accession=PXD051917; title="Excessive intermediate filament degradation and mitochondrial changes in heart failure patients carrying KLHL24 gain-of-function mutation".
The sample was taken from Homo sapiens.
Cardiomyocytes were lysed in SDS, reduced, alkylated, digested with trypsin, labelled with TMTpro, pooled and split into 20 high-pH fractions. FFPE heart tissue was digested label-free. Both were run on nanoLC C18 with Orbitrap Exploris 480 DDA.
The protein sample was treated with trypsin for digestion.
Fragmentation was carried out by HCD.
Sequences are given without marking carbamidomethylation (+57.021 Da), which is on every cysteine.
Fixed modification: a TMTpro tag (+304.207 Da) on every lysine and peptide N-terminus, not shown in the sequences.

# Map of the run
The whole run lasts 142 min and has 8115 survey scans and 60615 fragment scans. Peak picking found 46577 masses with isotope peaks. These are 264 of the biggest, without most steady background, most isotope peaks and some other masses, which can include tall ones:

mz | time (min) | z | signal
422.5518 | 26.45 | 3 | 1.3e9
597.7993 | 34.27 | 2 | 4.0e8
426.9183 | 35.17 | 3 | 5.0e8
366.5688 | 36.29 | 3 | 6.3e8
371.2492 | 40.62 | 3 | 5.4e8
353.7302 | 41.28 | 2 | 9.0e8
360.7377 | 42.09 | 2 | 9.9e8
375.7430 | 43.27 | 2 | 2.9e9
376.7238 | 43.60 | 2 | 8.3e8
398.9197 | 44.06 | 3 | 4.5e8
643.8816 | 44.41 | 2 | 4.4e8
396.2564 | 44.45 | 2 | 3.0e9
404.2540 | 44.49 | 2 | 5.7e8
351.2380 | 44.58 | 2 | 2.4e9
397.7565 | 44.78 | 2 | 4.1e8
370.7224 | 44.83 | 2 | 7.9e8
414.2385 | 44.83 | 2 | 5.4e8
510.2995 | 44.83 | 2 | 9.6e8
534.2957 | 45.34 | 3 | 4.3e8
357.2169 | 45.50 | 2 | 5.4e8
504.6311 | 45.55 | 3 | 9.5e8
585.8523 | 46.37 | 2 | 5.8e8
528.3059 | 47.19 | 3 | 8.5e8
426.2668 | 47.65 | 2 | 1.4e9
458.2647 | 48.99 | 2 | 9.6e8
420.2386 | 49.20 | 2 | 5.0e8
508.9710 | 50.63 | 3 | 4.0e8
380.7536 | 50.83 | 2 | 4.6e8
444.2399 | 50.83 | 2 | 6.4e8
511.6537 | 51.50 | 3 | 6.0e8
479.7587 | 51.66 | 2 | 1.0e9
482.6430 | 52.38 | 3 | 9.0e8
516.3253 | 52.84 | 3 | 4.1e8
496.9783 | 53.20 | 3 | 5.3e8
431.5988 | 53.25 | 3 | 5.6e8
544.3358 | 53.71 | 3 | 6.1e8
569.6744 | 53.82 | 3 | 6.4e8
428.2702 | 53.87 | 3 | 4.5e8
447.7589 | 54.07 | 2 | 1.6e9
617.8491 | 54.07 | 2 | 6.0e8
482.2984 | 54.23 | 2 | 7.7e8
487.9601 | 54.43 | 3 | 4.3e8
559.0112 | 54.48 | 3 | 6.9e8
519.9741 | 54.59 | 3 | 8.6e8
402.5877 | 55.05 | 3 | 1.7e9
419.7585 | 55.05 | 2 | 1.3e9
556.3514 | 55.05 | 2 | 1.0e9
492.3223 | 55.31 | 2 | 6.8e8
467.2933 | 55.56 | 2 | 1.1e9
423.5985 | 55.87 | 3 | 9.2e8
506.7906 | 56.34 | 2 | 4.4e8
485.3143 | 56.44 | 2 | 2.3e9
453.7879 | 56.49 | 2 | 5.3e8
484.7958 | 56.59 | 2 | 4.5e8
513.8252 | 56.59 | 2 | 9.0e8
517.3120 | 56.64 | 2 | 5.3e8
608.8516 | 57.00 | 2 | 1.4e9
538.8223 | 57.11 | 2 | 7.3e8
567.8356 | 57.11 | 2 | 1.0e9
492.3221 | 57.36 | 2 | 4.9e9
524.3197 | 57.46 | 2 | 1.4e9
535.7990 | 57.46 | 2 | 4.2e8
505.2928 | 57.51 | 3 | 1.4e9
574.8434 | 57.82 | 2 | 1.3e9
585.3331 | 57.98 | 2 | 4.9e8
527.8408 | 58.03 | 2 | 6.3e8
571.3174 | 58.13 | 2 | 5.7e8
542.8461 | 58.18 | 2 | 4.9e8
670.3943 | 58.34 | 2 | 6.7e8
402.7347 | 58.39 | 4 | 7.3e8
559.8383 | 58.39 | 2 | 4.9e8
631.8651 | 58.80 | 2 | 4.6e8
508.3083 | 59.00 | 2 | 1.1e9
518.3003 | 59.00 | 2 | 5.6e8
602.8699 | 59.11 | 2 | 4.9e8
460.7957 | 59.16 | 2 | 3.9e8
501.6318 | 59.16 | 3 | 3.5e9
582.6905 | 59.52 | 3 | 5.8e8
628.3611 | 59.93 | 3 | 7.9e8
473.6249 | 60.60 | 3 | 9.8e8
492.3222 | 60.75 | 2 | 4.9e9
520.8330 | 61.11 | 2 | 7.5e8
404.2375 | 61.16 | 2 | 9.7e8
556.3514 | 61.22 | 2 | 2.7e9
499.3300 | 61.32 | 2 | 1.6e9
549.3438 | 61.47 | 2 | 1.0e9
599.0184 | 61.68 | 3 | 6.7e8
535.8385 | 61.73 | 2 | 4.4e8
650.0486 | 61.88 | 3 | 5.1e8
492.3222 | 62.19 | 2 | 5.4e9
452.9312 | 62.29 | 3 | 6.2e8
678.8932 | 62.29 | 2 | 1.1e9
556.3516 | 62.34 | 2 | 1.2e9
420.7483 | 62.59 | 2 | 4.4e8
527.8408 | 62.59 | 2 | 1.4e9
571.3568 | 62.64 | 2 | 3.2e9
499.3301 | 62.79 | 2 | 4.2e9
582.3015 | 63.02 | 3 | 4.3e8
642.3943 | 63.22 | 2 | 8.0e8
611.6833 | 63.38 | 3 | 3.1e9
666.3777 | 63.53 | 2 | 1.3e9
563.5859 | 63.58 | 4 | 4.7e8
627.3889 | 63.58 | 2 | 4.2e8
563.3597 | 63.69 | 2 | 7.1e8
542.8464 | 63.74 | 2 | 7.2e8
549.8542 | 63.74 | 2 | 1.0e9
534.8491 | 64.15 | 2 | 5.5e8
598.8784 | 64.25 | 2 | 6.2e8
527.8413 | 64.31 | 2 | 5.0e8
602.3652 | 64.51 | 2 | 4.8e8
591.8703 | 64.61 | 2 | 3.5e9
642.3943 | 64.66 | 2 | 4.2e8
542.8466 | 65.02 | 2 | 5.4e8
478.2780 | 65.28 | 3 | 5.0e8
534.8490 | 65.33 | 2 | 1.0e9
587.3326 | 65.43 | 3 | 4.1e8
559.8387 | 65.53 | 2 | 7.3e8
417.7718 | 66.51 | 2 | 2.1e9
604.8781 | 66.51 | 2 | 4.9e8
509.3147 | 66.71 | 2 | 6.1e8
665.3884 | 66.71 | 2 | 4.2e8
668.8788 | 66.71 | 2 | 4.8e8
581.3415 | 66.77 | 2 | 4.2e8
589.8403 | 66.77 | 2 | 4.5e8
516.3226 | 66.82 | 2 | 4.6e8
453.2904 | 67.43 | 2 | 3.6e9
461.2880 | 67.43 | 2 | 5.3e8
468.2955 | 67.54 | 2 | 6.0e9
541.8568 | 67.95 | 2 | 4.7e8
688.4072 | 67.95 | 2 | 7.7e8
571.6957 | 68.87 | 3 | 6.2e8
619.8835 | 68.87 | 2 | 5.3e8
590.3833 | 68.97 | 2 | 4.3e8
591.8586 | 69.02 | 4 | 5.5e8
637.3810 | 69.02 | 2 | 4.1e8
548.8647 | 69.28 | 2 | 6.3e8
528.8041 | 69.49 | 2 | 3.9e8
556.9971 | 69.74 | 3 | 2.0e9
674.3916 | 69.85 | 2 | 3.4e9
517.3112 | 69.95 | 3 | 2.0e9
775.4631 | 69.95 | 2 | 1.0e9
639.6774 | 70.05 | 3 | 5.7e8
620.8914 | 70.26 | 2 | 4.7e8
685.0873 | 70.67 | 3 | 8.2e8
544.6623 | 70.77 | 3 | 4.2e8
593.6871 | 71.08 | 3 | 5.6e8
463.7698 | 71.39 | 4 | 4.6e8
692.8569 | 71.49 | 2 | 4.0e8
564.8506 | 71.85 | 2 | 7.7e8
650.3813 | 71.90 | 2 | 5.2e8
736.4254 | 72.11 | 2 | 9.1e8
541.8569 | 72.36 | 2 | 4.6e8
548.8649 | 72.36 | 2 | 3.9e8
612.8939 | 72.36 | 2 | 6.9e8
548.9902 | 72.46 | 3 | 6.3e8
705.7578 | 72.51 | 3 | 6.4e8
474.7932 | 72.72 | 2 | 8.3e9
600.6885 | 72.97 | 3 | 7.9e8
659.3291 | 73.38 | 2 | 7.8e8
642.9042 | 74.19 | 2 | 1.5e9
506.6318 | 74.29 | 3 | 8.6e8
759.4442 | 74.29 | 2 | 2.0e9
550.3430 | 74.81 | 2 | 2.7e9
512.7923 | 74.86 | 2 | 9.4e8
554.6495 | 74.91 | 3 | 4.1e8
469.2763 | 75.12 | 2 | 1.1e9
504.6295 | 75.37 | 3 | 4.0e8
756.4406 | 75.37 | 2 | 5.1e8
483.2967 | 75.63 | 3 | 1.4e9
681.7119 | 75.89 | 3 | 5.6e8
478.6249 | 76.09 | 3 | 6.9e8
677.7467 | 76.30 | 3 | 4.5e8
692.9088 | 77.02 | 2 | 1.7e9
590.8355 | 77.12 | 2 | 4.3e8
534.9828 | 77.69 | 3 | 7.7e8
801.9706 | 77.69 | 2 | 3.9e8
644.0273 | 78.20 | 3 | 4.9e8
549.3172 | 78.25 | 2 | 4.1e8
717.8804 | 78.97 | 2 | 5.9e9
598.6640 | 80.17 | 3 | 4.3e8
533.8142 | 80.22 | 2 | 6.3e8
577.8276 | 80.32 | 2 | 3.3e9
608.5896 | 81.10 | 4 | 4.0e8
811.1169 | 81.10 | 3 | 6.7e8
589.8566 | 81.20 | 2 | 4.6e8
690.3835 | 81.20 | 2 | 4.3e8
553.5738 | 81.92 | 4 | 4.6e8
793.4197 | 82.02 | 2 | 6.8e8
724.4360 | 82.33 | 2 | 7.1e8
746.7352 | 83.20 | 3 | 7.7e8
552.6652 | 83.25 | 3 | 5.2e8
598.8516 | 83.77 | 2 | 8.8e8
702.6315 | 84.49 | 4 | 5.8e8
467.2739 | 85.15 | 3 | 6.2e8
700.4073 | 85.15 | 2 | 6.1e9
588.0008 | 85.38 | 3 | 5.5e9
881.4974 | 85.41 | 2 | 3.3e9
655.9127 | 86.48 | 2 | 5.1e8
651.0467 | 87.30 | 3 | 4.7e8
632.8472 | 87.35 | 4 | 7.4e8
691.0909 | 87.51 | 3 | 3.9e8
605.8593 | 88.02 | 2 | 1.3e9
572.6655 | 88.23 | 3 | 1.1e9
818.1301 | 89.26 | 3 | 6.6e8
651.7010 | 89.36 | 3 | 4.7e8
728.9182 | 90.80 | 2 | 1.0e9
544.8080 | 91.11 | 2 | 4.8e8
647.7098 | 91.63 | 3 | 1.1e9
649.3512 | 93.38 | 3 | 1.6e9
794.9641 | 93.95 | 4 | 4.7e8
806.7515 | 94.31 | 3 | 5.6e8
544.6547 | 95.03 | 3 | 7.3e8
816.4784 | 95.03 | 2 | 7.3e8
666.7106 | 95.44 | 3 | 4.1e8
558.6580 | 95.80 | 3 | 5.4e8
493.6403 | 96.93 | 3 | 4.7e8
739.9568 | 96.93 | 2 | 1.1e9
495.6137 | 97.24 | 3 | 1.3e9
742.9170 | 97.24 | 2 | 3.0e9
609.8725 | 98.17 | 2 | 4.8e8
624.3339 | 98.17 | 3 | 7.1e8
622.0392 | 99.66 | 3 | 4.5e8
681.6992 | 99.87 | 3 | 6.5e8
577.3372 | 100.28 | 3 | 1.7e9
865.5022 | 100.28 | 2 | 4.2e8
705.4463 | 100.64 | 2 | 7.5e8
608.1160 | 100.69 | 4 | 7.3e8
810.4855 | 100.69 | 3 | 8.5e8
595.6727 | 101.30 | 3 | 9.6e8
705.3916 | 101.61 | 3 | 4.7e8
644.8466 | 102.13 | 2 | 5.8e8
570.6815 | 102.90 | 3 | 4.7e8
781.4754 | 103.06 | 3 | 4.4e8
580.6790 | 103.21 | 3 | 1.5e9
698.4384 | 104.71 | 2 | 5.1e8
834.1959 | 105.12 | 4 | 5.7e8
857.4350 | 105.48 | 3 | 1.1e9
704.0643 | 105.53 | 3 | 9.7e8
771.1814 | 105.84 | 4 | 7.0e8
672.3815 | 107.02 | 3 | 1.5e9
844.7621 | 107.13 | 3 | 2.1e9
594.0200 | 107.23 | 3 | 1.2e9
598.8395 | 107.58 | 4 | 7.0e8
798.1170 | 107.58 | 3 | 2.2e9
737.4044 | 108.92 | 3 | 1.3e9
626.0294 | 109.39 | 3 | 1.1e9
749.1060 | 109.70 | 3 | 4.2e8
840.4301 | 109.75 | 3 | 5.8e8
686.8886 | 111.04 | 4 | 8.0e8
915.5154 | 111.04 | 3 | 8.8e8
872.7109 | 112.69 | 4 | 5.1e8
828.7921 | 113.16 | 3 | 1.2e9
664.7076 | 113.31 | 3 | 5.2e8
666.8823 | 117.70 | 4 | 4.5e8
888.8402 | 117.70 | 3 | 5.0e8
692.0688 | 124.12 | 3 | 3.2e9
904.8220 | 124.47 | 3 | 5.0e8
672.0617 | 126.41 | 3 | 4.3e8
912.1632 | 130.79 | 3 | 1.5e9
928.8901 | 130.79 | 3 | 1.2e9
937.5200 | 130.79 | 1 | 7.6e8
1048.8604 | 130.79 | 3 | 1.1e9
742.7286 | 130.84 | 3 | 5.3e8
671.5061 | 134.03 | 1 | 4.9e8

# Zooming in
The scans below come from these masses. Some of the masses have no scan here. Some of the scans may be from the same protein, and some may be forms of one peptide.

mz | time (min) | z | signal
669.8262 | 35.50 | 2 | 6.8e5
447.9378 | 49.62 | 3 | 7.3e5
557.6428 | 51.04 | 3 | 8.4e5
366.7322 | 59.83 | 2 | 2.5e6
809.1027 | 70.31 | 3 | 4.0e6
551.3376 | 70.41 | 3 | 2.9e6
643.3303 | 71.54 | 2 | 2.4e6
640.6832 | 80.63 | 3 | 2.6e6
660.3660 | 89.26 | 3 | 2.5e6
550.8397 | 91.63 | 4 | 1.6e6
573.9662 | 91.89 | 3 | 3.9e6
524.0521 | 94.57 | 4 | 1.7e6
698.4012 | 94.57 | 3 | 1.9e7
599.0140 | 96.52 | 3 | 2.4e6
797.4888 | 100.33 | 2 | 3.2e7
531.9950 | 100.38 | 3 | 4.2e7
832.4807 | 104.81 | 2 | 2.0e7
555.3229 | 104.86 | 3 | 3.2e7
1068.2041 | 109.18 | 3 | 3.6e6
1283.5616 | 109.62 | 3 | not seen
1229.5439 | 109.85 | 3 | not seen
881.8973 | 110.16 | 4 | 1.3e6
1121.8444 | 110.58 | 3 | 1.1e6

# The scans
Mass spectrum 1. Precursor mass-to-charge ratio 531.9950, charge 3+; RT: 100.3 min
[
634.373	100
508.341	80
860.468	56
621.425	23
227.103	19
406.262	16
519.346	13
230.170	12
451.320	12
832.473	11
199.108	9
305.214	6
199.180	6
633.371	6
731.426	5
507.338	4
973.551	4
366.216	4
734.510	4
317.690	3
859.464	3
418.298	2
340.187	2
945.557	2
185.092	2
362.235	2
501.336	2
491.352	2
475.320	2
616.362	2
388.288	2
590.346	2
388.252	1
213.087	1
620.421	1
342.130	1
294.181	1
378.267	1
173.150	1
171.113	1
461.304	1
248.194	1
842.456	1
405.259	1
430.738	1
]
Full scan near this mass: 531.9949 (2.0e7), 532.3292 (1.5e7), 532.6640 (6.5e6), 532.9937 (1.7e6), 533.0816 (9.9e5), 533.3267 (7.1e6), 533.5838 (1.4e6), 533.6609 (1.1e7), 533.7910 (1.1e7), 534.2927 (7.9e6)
What each peak is:
  451.320 y_1 +K
  508.341 y_2 +G
  621.425 y_3 +L
  734.510 y_4 +L
  406.262 b_1 +T
  519.346 b_2 +I
  634.373 b_3 +D
  731.426 b_4 +P
  860.468 b_5 +E
  973.551 b_6 +L
  501.336 b_2-H2O
  616.362 b_3-H2O
  842.456 b_5-H2O
  378.267 a_1
  491.352 a_2
  832.473 a_5
  945.557 a_6
  171.113 LG internal
  185.092 DP-CO internal
  199.108 PE-CO internal
  213.087 DP internal
  227.103 PE internal
  340.187 PEL internal
  342.130 DPE internal
  305.214 tag ion
First choice: TIDPELLGK
How sure: 99%

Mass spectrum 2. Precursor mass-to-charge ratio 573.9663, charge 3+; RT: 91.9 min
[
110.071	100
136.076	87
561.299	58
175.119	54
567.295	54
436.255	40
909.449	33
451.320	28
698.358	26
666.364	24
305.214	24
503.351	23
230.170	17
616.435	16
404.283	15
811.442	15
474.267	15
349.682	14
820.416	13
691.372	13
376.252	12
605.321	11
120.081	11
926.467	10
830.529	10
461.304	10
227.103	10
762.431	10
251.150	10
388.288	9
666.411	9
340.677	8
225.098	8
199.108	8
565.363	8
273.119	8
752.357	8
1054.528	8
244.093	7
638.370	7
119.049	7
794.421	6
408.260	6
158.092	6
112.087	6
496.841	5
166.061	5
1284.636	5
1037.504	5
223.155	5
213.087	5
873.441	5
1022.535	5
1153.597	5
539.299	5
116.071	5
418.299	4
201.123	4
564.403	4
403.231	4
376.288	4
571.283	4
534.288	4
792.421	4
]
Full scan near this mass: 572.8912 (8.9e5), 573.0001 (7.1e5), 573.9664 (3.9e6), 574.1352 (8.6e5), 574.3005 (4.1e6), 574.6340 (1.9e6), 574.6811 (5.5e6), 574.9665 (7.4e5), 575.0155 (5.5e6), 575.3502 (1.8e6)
What each peak is:
  175.119 y_1 +R
  403.231 y_3 +LD
  474.267 y_4 +A
  561.299 y_5 +S
  698.358 y_6 +H
  349.682 y_6^2
  811.442 y_7 +L
  926.467 y_8 +D
  1054.528 y_9 +Q
  1153.597 y_10 +V
  1284.636 y_11 +M
  436.255 b_1 +M
  567.295 b_2 +M
  666.364 b_3 +V
  794.421 b_4 +Q
  909.449 b_5 +D
  1022.535 b_6 +L
  158.092 y_1-NH3
  273.119 y_2-NH3
  340.677 y_6-H2O^2
  1037.504 y_9-NH3
  408.260 a_1
  539.299 a_2
  638.370 a_3
  223.155 LH-CO internal
  225.098 HS internal
  244.093 QD internal
  251.150 LH internal
  110.071 immonium H
  112.087 immonium R-NH3
  305.214 tag ion
First choice: MMVQDLHSALDR
How sure: 99%

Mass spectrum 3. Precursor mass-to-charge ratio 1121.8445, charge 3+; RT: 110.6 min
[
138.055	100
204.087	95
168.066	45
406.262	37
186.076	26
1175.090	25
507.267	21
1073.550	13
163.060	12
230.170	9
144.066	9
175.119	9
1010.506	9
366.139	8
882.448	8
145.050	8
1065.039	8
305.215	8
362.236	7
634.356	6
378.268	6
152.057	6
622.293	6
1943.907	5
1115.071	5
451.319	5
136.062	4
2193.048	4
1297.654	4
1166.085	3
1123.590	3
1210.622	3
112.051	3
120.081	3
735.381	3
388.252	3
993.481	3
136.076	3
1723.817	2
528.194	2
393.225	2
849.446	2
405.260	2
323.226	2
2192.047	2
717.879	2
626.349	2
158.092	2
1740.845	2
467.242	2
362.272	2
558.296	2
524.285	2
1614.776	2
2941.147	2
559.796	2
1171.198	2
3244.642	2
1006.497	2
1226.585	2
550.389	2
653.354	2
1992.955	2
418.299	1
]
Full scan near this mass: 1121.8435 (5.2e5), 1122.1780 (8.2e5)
What each peak is:
  175.119 y_1 +R
  393.225 y_3 +AF
  507.267 y_4 +N
  622.293 y_5 +D
  735.381 y_6 +L
  882.448 y_7 +F
  1010.506 y_8 +Q
  1123.590 y_9 +I
  1210.622 y_10 +S
  1297.654 y_11 +S
  1740.845 y_15
  406.262 b_1 +T
  634.356 b_3 +PM
  849.446 b_5 +TN
  158.092 y_1-NH3
  993.481 y_8-NH3
  1723.817 y_15-NH3
  378.268 a_1
  138.055 HexNAc fragment oxonium
  144.066 HexNAc fragment oxonium
  168.066 HexNAc-2H2O oxonium
  186.076 HexNAc-H2O oxonium
  204.087 HexNAc oxonium
  366.139 HexHexNAc oxonium
  528.194 Hex2HexNAc oxonium
  1073.550 Y0^2
  1175.090 Y1^2
  120.081 immonium F
  305.215 tag ion
First choice: TPMTN[Glycan:HexNAc2Hex5]SSIQFLDNAFR selected as M+1
How sure: 90%

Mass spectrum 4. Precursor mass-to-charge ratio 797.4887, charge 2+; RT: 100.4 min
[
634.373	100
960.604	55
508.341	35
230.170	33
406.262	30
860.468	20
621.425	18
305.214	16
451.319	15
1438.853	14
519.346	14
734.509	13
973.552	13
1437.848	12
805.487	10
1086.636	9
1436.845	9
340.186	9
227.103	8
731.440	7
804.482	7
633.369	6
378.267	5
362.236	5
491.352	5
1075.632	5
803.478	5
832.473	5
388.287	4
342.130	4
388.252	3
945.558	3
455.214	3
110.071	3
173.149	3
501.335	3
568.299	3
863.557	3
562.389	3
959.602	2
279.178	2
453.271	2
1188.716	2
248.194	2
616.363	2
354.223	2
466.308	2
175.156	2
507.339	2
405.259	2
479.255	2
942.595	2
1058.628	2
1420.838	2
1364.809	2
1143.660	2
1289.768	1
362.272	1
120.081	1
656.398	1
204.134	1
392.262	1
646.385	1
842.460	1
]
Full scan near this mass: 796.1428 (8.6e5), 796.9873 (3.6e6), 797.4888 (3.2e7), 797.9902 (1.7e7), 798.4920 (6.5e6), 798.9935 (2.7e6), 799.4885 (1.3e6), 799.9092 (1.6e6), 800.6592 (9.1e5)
Same neutral mass as scan 1, at another charge and at about the same time. The peaks in common include that scan's b_2, b_3, b_5, b_6, y_1, y_2, y_3 and y_4.
What each peak is:
  451.319 y_1 +K
  508.341 y_2 +G
  621.425 y_3 +L
  734.509 y_4 +L
  863.557 y_5 +E
  960.604 y_6 +P
  1075.632 y_7 +D
  1188.716 y_8 +I
  406.262 b_1 +T
  519.346 b_2 +I
  634.373 b_3 +D
  860.468 b_5 +PE
  973.552 b_6 +L
  1086.636 b_7 +L
  1143.660 b_8 +G
  942.595 y_6-H2O
  501.335 b_2-H2O
  616.363 b_3-H2O
  842.460 b_5-H2O
  378.267 a_1
  491.352 a_2
  832.473 a_5
  945.558 a_6
  227.103 PE internal
  340.186 PEL internal
  342.130 DPE internal
  453.271 PELL internal
  455.214 IDPE internal
  305.214 tag ion
First choice: TIDPELLGK
How sure: 99%

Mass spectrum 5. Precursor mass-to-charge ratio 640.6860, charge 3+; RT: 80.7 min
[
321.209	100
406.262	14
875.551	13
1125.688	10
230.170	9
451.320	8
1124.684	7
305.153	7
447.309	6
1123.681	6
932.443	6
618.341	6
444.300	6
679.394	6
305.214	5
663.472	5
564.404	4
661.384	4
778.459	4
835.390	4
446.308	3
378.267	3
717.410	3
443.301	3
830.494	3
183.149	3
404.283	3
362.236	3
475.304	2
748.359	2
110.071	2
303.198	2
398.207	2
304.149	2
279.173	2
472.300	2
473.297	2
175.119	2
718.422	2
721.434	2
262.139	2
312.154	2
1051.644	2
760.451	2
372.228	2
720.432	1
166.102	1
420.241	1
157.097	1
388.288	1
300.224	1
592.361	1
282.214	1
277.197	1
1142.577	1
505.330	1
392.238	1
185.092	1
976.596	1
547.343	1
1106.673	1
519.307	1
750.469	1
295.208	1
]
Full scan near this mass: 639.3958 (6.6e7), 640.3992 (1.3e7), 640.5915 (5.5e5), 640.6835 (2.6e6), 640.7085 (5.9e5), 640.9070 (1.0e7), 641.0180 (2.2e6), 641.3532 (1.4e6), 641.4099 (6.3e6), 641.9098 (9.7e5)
What each peak is:
  175.119 y_1 +R
  748.359 y_8
  835.390 y_9 +S
  932.443 y_10 +P
  1142.577 y_12 +PL
  404.283 b_1 +V
  505.330 b_2 +T
  592.361 b_3 +S
  679.394 b_4 +S
  778.459 b_5 +V
  661.384 b_4-H2O
  760.451 b_5-H2O
  750.469 a_5
  305.214 tag ion
First choice: VTSSVPLPSGSTSSPGR
How sure: 90%

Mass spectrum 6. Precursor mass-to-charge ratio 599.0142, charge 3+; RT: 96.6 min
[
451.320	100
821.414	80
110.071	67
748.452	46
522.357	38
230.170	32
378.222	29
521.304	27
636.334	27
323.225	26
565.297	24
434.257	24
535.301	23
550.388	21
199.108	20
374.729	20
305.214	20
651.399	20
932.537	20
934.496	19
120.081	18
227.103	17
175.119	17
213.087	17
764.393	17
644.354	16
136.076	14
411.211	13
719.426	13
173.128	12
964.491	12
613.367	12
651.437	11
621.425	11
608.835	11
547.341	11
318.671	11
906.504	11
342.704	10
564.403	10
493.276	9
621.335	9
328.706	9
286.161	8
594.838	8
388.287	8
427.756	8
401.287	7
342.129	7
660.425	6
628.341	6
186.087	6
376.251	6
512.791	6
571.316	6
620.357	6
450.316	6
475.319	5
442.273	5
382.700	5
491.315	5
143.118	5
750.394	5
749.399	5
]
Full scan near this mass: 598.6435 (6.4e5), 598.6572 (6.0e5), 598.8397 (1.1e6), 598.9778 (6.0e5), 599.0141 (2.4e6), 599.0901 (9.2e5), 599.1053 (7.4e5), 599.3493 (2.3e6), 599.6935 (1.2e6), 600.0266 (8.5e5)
What each peak is:
  451.320 y_1 +K
  522.357 y_2 +A
  651.399 y_3 +E
  748.452 y_4 +P
  374.729 y_4^2
  434.257 b_1 +E
  565.297 b_2 +M
  636.334 b_3 +A
  764.393 b_4 +Q
  821.414 b_5 +G
  934.496 b_6 +L
  906.504 a_6
  305.214 tag ion
First choice: EMAQGLLPEAK
How sure: 99%

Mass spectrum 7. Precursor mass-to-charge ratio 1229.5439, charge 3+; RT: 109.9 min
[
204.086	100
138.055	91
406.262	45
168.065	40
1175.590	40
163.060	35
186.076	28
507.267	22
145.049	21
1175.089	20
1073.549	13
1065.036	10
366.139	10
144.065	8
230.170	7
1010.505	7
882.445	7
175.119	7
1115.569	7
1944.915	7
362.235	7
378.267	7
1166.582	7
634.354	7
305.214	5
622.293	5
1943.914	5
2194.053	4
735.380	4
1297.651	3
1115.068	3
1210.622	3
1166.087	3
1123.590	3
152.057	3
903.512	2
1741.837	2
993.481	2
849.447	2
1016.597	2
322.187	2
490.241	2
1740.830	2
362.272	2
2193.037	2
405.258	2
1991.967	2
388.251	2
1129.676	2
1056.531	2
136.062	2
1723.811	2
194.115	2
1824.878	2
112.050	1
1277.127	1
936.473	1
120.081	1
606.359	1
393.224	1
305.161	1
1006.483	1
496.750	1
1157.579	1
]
What each peak is:
  175.119 y_1 +R
  322.187 y_2 +F
  393.224 y_3 +A
  507.267 y_4 +N
  622.293 y_5 +D
  735.380 y_6 +L
  882.445 y_7 +F
  1010.505 y_8 +Q
  1123.590 y_9 +I
  1210.622 y_10 +S
  1297.651 y_11 +S
  1740.830 y_15
  406.262 b_1 +T
  634.354 b_3 +PM
  849.447 b_5 +TN
  936.473 b_6 +S
  305.161 y_2-NH3
  490.241 y_4-NH3
  993.481 y_8-NH3
  496.750 y_8-H2O^2
  1723.811 y_15-NH3
  1006.483 b_7-NH3
  378.267 a_1
  606.359 a_3
  138.055 HexNAc fragment oxonium
  144.065 HexNAc fragment oxonium
  168.065 HexNAc-2H2O oxonium
  186.076 HexNAc-H2O oxonium
  204.086 HexNAc oxonium
  366.139 HexHexNAc oxonium
  1073.549 Y0^2
  1175.089 Y1^2
  120.081 immonium F
  305.214 tag ion
  1175.590 Y1^2 M+1
  1741.837 y_15 M+1
First choice: TPMTN[Glycan:HexNAc2Hex7]SSIQFLDNAFR
How sure: 90%

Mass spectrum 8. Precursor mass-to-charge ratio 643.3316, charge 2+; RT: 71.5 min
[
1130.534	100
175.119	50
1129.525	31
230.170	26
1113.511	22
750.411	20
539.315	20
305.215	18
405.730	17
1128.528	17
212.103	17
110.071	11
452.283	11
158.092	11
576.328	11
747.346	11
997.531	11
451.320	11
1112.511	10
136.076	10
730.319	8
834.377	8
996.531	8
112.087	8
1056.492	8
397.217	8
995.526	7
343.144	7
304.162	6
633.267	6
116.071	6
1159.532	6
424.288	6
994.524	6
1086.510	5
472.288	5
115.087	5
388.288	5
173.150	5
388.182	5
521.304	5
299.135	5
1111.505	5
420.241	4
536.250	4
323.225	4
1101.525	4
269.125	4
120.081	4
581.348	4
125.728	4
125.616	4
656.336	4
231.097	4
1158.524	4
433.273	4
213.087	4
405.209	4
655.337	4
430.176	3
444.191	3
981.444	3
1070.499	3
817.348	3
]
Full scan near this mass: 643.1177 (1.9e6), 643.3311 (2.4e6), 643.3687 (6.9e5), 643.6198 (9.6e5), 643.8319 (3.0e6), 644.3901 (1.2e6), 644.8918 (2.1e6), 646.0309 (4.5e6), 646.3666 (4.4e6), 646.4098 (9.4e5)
What each peak is:
  175.119 y_1 +R
  304.162 y_2 +E
  405.209 y_3 +T
  536.250 y_4 +M
  747.346 y_6 +PN
  834.377 y_7 +S
  452.283 b_1 +F
  539.315 b_2 +S
  750.411 b_4 +PN
  158.092 y_1-NH3
  388.182 y_3-NH3
  633.267 y_5-NH3
  730.319 y_6-NH3
  817.348 y_7-NH3
  521.304 b_2-H2O
  424.288 a_1
  299.135 SPN internal
  343.144 PNM internal
  430.176 SPNM internal
  444.191 PNMT internal
  112.087 immonium R-NH3
  120.081 immonium F
  305.215 tag ion
First choice: FSPNMTER
How sure: 99%

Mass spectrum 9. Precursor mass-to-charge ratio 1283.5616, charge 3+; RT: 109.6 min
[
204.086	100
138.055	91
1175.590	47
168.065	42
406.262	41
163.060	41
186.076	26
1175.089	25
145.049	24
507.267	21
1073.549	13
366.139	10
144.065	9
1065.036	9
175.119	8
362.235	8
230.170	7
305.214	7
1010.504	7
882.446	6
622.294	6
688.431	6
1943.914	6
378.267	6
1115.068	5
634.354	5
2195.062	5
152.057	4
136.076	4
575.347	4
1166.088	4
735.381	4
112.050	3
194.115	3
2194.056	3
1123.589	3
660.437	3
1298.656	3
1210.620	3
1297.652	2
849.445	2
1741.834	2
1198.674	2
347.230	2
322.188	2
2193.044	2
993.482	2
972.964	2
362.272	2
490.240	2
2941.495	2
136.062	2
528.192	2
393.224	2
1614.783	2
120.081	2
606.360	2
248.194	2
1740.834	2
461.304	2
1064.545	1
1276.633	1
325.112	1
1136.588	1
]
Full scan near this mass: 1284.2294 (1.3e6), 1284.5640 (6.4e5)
What each peak is:
  175.119 y_1 +R
  322.188 y_2 +F
  393.224 y_3 +A
  507.267 y_4 +N
  622.294 y_5 +D
  735.381 y_6 +L
  882.446 y_7 +F
  1010.504 y_8 +Q
  1123.589 y_9 +I
  1210.620 y_10 +S
  1297.652 y_11 +S
  1740.834 y_15
  406.262 b_1 +T
  634.354 b_3 +PM
  849.445 b_5 +TN
  1136.588 b_8 +SSI
  490.240 y_4-NH3
  993.482 y_8-NH3
  378.267 a_1
  606.360 a_3
  138.055 HexNAc fragment oxonium
  144.065 HexNAc fragment oxonium
  168.065 HexNAc-2H2O oxonium
  186.076 HexNAc-H2O oxonium
  204.086 HexNAc oxonium
  366.139 HexHexNAc oxonium
  528.192 Hex2HexNAc oxonium
  1073.549 Y0^2
  1175.089 Y1^2
  1276.633 Y2^2
  120.081 immonium F
  305.214 tag ion
  1175.590 Y1^2 M+1
  1298.656 y_11 M+1
  1741.834 y_15 M+1
First choice: TPMTN[Glycan:HexNAc2Hex8]SSIQFLDNAFR
How sure: 90%

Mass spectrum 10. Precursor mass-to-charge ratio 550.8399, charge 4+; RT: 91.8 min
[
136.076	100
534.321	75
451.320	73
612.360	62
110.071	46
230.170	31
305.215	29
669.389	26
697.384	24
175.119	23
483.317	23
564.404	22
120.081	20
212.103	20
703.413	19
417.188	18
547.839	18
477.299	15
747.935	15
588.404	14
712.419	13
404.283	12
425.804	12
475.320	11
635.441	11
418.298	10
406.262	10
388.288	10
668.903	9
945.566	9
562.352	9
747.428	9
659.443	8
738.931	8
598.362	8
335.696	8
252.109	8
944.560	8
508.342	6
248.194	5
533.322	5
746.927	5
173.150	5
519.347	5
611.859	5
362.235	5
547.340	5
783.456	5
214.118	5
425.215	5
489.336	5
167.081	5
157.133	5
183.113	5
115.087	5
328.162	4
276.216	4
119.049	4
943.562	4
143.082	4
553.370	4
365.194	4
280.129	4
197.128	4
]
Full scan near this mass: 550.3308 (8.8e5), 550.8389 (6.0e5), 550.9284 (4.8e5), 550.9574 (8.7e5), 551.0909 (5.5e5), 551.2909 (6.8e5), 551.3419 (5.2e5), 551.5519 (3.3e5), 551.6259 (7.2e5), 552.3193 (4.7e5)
What each peak is:
  451.320 y_1 +K
  564.404 y_2 +I
  635.441 y_3 +A
  418.298 b_1 +L
  425.804 b_2^2 +K
  483.317 b_3^2 +D
  547.839 b_4^2 +E
  612.360 b_5^2 +E
  668.903 b_6^2 +I
  712.419 b_7^2 +S
  747.935 b_8^2 +A
  783.456 b_9^2 +A
  703.413 b_7-H2O^2
  738.931 b_8-H2O^2
  214.118 AAA internal
  305.215 tag ion
First choice: LKDEEISAAAIK
How sure: 99%

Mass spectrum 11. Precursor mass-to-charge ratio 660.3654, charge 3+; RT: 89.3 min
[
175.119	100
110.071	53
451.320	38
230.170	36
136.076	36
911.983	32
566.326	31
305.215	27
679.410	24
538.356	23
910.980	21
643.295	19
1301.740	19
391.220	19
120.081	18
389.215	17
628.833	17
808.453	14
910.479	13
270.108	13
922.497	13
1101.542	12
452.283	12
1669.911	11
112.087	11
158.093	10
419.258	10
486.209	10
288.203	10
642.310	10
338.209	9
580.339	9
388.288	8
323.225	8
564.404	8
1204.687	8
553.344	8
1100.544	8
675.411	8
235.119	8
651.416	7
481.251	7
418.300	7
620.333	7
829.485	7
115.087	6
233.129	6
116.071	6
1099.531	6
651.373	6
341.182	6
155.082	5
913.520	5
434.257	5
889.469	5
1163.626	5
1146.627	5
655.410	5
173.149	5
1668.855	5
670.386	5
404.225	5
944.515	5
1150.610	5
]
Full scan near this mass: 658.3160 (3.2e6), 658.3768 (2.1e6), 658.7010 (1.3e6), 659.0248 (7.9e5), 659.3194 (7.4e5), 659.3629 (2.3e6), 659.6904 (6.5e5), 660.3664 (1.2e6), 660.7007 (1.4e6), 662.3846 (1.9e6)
What each peak is:
  451.320 y_1 +K
  538.356 y_2 +S
  675.411 y_3 +H
  338.209 y_3^2
  829.485 y_5 +GP
  944.515 y_6 +D
  452.283 b_1 +F
  566.326 b_2 +N
  679.410 b_3 +I
  808.453 b_4 +E
  922.497 b_5 +N
  1150.610 b_7 +ID
  651.416 a_3
  270.108 DGP internal
  110.071 immonium H
  120.081 immonium F
  305.215 tag ion
First choice: FNIENIDGPHSK
How sure: 99%

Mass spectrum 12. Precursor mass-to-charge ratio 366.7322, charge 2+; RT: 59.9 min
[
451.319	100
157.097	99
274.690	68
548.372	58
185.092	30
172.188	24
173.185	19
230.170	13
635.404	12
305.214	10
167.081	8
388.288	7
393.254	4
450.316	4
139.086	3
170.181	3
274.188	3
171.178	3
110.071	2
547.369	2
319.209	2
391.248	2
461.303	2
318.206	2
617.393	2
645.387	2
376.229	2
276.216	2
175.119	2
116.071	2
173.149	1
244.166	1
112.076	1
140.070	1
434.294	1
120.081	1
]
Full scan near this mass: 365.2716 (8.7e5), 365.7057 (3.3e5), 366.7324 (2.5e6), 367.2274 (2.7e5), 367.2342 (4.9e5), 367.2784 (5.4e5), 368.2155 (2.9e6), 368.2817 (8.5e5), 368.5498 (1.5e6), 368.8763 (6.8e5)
What each peak is: -
First choice: no peptide assigned

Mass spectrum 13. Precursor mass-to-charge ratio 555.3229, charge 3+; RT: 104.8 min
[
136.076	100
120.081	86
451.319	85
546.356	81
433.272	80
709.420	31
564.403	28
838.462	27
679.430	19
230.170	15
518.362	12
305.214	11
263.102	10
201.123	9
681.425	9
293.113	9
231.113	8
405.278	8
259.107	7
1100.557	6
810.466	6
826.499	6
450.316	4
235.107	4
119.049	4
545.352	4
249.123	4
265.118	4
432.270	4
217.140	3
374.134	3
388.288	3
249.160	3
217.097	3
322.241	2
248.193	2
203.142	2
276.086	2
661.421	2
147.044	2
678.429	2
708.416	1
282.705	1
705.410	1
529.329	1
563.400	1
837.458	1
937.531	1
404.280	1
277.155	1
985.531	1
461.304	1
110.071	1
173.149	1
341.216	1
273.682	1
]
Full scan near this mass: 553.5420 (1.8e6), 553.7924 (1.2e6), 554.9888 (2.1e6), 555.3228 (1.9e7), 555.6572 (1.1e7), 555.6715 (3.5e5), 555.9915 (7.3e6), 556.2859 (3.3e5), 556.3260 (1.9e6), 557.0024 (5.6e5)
What each peak is:
  451.319 y_1 +K
  564.403 y_2 +I
  282.705 y_2^2
  679.430 y_3 +D
  826.499 y_4 +F
  433.272 b_1 +Q
  546.356 b_2 +L
  709.420 b_3 +Y
  838.462 b_4 +E
  985.531 b_5 +F
  1100.557 b_6 +D
  661.421 y_3-H2O
  937.531 y_5-H2O
  529.329 b_2-NH3
  405.278 a_1
  518.362 a_2
  681.425 a_3
  810.466 a_4
  235.107 FD-CO internal
  249.160 LY-CO internal
  263.102 FD internal
  265.118 YE-CO internal
  277.155 LY internal
  293.113 YE internal
  120.081 immonium F
  136.076 immonium Y
  305.214 tag ion
First choice: QLYEFDIK
How sure: 99%

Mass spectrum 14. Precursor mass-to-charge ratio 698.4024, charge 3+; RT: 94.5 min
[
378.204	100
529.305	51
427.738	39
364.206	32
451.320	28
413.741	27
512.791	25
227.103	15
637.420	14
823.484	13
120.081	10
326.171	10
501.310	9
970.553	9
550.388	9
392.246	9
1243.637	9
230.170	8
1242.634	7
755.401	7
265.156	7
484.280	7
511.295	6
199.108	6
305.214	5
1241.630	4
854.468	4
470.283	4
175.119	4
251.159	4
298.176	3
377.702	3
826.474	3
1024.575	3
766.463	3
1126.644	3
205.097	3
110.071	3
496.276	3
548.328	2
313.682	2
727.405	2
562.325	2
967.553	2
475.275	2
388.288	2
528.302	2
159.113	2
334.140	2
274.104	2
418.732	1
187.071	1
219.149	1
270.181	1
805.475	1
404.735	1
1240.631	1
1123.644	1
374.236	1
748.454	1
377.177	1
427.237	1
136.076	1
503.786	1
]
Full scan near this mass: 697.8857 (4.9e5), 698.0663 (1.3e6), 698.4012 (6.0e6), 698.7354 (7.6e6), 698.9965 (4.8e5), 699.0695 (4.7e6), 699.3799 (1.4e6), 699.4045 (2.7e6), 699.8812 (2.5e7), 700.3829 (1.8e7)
What each peak is:
  451.320 y_1 +K
  550.388 y_2 +V
  637.420 y_3 +S
  766.463 y_4 +E
  823.484 y_5 +G
  970.553 y_6 +F
  1126.644 y_8 +GV
  392.246 b_1 +S
  529.305 b_2 +H
  265.156 b_2^2
  313.682 b_3^2 +P
  755.401 b_4 +E
  378.204 b_4^2
  854.468 b_5 +V
  427.738 b_5^2
  967.553 b_6 +I
  484.280 b_6^2
  1024.575 b_7 +G
  512.791 b_7^2
  1123.644 b_8 +V
  562.325 b_8^2
  748.454 y_4-H2O
  805.475 y_5-H2O
  511.295 b_2-H2O
  418.732 b_5-H2O^2
  475.275 b_6-H2O^2
  503.786 b_7-H2O^2
  501.310 a_2
  727.405 a_4
  826.474 a_5
  187.071 GE internal
  199.108 PE-CO internal
  205.097 FG internal
  227.103 PE internal
  270.181 VIG internal
  274.104 GES internal
  326.171 PEV internal
  334.140 FGE internal
  496.276 PEVIG internal
  110.071 immonium H
  120.081 immonium F
  305.214 tag ion
First choice: SHPEVIGVFGESVK
How sure: 99%

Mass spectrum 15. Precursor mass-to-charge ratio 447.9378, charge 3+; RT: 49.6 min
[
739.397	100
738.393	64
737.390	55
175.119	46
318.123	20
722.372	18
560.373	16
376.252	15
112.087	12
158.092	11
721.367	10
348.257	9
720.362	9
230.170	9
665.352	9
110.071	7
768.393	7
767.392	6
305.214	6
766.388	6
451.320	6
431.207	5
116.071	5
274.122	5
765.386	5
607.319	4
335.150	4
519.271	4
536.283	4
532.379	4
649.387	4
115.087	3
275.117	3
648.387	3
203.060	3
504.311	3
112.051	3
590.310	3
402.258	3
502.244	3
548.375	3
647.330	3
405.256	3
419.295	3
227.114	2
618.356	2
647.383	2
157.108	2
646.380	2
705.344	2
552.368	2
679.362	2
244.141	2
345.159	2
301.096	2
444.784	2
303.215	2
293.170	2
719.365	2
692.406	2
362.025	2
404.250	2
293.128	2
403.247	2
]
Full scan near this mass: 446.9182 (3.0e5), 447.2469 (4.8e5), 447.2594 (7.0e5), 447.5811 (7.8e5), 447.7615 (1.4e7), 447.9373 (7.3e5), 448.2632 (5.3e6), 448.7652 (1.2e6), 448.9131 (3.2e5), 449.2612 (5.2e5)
What each peak is:
  451.320 y_1 +K
  552.368 y_2 +T
  376.252 b_1 +A
  504.311 b_2 +Q
  618.356 b_3 +N
  348.257 a_1
  305.214 tag ion
First choice: AQNATTK
How sure: 90%

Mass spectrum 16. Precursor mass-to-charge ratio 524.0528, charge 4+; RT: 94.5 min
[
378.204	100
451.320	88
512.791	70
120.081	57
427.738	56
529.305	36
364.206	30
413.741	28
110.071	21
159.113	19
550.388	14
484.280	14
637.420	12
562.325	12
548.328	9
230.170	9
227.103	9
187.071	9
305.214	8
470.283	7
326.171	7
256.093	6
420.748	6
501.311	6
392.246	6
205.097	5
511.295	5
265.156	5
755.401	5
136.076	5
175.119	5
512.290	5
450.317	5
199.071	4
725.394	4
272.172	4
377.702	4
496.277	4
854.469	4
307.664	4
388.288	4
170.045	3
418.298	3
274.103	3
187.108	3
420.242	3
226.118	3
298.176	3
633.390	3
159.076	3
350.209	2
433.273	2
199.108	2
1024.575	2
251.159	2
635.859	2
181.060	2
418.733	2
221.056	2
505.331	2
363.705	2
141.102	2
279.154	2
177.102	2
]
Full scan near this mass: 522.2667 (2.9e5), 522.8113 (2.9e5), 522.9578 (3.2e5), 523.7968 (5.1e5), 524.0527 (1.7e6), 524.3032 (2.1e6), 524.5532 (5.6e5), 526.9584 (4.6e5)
The same neutral mass as scan 14, in a different charge state and at about the same time. Shared peaks include that scan's b_5^2, b_6^2, b_7, b_7^2, b_8^2, y_1, y_2 and y_3.
What each peak is:
  451.320 y_1 +K
  550.388 y_2 +V
  637.420 y_3 +S
  392.246 b_1 +S
  529.305 b_2 +H
  265.156 b_2^2
  755.401 b_4 +PE
  378.204 b_4^2
  854.469 b_5 +V
  427.738 b_5^2
  484.280 b_6^2 +I
  1024.575 b_7 +G
  512.791 b_7^2
  562.325 b_8^2 +V
  635.859 b_9^2 +F
  511.295 b_2-H2O
  418.733 b_5-H2O^2
  501.311 a_2
  159.076 GE-CO internal
  159.113 SV-CO internal
  177.102 FG-CO internal
  187.071 GE internal
  187.108 SV internal
  199.108 PE-CO internal
  205.097 FG internal
  227.103 PE internal
  256.093 GES-H2O internal
  274.103 GES internal
  326.171 PEV internal
  496.277 PEVIG internal
  110.071 immonium H
  120.081 immonium F
  305.214 tag ion
First choice: SHPEVIGVFGESVK
How sure: 99%

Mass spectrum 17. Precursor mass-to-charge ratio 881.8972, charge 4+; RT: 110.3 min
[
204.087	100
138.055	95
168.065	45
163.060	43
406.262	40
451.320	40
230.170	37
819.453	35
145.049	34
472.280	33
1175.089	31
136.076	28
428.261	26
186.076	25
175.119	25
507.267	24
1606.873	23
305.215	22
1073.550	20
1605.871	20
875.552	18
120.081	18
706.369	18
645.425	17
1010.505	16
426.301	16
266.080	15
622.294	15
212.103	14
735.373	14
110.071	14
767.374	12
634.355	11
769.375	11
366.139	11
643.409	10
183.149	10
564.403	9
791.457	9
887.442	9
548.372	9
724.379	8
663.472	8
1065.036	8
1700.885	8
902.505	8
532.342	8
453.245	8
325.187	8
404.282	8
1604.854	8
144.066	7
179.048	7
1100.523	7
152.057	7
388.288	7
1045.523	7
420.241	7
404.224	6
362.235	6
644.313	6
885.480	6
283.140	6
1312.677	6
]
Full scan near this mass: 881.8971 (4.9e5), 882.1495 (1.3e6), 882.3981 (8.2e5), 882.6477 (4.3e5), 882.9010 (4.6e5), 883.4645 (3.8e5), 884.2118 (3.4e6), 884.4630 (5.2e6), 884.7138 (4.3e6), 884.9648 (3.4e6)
What each peak is:
  175.119 y_1 +R
  507.267 y_4 +NAF
  622.294 y_5 +D
  735.373 y_6 +L
  1010.505 y_8 +QF
  406.262 b_1 +T
  634.355 b_3 +PM
  138.055 HexNAc fragment oxonium
  144.066 HexNAc fragment oxonium
  168.065 HexNAc-2H2O oxonium
  186.076 HexNAc-H2O oxonium
  204.087 HexNAc oxonium
  366.139 HexHexNAc oxonium
  1073.550 Y0^2
  1175.089 Y1^2
  120.081 immonium F
  305.215 tag ion
First choice: TPMTN[Glycan:HexNAc2Hex6]SSIQFLDNAFR
How sure: 90%

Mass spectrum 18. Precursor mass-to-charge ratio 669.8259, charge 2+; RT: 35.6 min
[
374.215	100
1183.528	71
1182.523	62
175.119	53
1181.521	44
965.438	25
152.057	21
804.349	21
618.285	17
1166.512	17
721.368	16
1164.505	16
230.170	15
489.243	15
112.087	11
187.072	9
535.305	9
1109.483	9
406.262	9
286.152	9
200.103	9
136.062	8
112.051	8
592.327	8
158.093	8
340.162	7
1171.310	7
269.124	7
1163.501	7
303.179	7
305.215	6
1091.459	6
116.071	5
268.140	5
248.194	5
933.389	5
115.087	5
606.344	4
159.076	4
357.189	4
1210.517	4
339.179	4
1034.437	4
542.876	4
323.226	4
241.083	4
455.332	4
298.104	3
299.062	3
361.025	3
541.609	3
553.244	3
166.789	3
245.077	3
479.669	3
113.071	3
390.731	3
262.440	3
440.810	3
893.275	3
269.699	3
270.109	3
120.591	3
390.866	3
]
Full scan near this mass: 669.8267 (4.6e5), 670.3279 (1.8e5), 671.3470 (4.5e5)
What each peak is:
  175.119 y_1 +R
  303.179 y_2 +Q
  374.215 y_3 +A
  489.243 y_4 +D
  618.285 y_5 +E
  804.349 y_7 +GE
  933.389 y_8 +E
  406.262 b_1 +T
  535.305 b_2 +E
  592.327 b_3 +G
  721.368 b_4 +E
  965.438 b_6 +ED
  158.093 y_1-NH3
  286.152 y_2-NH3
  357.189 y_3-NH3
  159.076 EG-CO internal
  187.072 EG internal
  200.103 AQ internal
  245.077 ED internal
  112.087 immonium R-NH3
  305.215 tag ion
First choice: TEGEEDAQR
How sure: 99%

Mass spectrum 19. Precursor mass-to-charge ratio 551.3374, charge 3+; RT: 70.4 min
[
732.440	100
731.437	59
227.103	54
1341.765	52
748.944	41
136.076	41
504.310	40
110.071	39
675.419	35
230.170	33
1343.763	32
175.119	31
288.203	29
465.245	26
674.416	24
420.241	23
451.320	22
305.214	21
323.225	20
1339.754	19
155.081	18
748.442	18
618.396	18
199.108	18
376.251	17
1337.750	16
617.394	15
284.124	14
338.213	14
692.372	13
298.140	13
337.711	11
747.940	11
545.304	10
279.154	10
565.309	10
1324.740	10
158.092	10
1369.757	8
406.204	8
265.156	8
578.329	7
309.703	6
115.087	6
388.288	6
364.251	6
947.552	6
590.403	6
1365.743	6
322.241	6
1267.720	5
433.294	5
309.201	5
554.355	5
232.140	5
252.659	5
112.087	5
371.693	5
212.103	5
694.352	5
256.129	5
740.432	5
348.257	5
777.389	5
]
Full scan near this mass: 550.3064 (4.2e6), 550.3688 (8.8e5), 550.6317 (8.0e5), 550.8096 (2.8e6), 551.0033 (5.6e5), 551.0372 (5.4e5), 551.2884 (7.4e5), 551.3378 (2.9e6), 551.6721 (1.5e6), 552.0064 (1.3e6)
What each peak is:
  175.119 y_1 +R
  288.203 y_2 +L
  545.304 y_4 +QE
  433.294 b_2^2 +QK
  554.355 b_4^2 +IE
  158.092 y_1-NH3
  112.087 immonium R-NH3
  305.214 tag ion
First choice: QKIEQELR
How sure: 90%

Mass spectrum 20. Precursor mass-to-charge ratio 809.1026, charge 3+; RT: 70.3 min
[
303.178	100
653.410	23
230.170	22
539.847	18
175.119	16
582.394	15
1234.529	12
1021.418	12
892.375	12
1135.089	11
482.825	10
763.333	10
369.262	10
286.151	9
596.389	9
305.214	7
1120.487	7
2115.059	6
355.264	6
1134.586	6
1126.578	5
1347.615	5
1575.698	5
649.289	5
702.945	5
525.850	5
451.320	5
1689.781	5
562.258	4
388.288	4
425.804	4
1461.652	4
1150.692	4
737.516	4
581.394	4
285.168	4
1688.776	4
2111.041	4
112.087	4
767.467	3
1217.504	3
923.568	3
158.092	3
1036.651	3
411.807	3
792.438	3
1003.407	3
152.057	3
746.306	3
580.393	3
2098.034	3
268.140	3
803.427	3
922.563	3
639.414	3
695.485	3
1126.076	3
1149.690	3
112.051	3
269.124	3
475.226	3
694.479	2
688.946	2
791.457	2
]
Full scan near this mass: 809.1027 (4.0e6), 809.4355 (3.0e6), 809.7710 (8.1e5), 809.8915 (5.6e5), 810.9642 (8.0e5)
What each peak is:
  175.119 y_1 +R
  303.178 y_2 +Q
  475.226 y_4 +GD
  562.258 y_5 +S
  649.289 y_6 +S
  763.333 y_7 +N
  892.375 y_8 +E
  1021.418 y_9 +E
  1120.487 y_10 +V
  1234.529 y_11 +N
  1347.615 y_12 +L
  1461.652 y_13 +N
  1575.698 y_14 +N
  1688.776 y_15 +I
  737.516 b_1 +K
  369.262 b_1^2
  425.804 b_2^2 +I
  482.825 b_3^2 +N
  539.847 b_4^2 +N
  596.389 b_5^2 +L
  653.410 b_6^2 +N
  702.945 b_7^2 +V
  767.467 b_8^2 +E
  158.092 y_1-NH3
  285.168 y_2-H2O
  286.151 y_2-NH3
  746.306 y_7-NH3
  1003.407 y_9-H2O
  1217.504 y_11-NH3
  803.427 precursor-NH3^3
  112.087 immonium R-NH3
  305.214 tag ion
  1689.781 y_15 M+1
First choice: KINNLNVEENSSGDQR
How sure: 99%

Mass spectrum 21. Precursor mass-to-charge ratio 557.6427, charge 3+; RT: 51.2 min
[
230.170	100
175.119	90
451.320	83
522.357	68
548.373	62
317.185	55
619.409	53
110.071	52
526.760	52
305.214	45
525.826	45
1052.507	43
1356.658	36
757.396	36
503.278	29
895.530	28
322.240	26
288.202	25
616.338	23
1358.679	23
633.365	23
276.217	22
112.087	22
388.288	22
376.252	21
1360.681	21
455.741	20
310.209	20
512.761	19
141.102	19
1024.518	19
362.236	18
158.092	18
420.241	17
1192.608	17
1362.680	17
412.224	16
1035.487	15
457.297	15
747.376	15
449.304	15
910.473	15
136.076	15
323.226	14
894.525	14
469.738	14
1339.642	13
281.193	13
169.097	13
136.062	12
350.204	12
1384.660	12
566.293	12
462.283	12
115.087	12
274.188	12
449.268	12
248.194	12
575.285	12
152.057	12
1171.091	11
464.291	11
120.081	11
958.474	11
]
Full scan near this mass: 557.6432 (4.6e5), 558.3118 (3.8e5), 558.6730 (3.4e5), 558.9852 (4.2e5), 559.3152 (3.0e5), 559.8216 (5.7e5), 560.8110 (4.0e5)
What each peak is:
  451.320 y_1 +K
  522.357 y_2 +A
  619.409 y_3 +P
  310.209 y_3^2
  633.365 b_3 +RGD
  317.185 b_3^2
  469.738 b_6^2 +MSS
  1052.507 b_7 +N
  526.760 b_7^2
  575.285 b_8^2 +P
  616.338 b_3-NH3
  747.376 b_4-NH3
  1035.487 b_7-NH3
  1024.518 a_7
  112.087 immonium R-NH3
  305.214 tag ion
First choice: RGDMSSNPAK
How sure: 99%

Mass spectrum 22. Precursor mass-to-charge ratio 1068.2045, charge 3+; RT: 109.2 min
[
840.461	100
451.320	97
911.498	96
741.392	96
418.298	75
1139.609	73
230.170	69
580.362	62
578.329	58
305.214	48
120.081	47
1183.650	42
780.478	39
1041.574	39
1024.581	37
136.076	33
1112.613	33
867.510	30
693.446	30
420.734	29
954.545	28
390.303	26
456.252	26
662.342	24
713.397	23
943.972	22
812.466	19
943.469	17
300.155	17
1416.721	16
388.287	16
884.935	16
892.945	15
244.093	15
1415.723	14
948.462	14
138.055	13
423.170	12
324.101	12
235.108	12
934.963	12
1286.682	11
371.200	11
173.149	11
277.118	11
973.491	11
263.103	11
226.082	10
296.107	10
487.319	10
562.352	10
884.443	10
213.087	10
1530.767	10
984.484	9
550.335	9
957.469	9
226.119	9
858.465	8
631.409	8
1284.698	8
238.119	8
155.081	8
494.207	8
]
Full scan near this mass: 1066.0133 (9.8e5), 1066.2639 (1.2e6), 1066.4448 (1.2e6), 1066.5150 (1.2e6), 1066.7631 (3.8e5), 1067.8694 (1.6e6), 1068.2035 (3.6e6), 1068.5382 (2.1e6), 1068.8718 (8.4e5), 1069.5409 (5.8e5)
What each peak is:
  451.320 y_1 +K
  580.362 y_2 +E
  693.446 y_3 +L
  780.478 y_4 +S
  867.510 y_5 +S
  954.545 y_6 +S
  1041.574 y_7 +S
  1112.613 y_8 +A
  418.298 b_1 +L
  578.329 b_2 +C
  741.392 b_3 +Y
  840.461 b_4 +V
  911.498 b_5 +A
  1024.581 b_6 +L
  1139.609 b_7 +D
  1286.682 b_8 +F
  1415.723 b_9 +E
  562.352 y_2-H2O
  390.303 a_1
  550.335 a_2
  713.397 a_3
  812.466 a_4
  235.108 DF-CO internal
  263.103 DF internal
  277.118 FE internal
  296.107 CY-CO internal
  300.155 ALD internal
  324.101 CY internal
  423.170 CYV internal
  494.207 CYVA internal
  120.081 immonium F
  136.076 immonium Y
  305.214 tag ion
  1416.721 b_9 M+1
First choice: LCYVALDFEQEM[Oxidation]ATVASSSSLEK
How sure: 99%

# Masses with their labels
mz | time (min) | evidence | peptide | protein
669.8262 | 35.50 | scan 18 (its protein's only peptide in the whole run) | TEGEEDAQR | PKIA (rests on one peptide)
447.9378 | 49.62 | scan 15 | AQNATTK | MAGED1
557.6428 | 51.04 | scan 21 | RGDMSSNPAK | TNC
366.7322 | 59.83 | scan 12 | unassigned | -
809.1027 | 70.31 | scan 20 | KINNLNVEENSSGDQR | MAGED1
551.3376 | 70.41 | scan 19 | QKIEQELR | INTS11
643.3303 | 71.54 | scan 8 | FSPNMTER | PI4KA (or a close relative)
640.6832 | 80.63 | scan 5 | VTSSVPLPSGSTSSPGR | SNX17
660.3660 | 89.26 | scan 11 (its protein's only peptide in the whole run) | FNIENIDGPHSK | NOPCHAP1 (rests on one peptide)
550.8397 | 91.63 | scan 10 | LKDEEISAAAIK | ROCK2
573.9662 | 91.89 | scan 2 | MMVQDLHSALDR | PI4KA
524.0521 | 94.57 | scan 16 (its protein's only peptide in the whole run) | SHPEVIGVFGESVK | TIMM21 (rests on one peptide)
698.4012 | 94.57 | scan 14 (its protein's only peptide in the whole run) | SHPEVIGVFGESVK | TIMM21 (rests on one peptide)
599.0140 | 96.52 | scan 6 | EMAQGLLPEAK | INTS11
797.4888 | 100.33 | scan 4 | TIDPELLGK | GNS
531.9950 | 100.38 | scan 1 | TIDPELLGK | GNS
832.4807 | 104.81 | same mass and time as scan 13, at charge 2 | QLYEFDIK | GNS
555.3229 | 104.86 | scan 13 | QLYEFDIK | GNS
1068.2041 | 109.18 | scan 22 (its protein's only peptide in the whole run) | LCYVALDFEQEM[Oxidation]ATVASSSSLEK | POTEF (rests on one peptide)
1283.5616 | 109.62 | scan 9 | TPMTN[Glycan:HexNAc2Hex8]SSIQFLDNAFR | GNS
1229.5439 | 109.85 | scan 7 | TPMTN[Glycan:HexNAc2Hex7]SSIQFLDNAFR | GNS
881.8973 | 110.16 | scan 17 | TPMTN[Glycan:HexNAc2Hex6]SSIQFLDNAFR | GNS
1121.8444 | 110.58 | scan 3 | TPMTN[Glycan:HexNAc2Hex5]SSIQFLDNAFR selected as M+1 | GNS

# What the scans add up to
- Scans 1, 3, 4, 7, 9, 13 and 17: 3 peptides of N-acetylglucosamine-6-sulfatase (GNS, P15586). These scans cover residues 275-290, 342-349 and 494-502 of its 552 residues.
- Scans 2 and 8: 2 peptides of Phosphatidylinositol 4-kinase alpha (PI4KA, P42356). These scans cover residues 1172-1183 and 2061-2068 of its 2102 residues. 1 of the peptides could also come from a close relative.
- Scans 6 and 19: 2 peptides of Integrator complex subunit 11 (INTS11, Q5TA45). These scans cover residues 425-432 and 464-474 of its 600 residues.
- Scans 15 and 20: 2 peptides of Melanoma-associated antigen D1 (MAGED1, Q9Y5V3). These scans cover residues 148-154 and 251-266 of its 778 residues.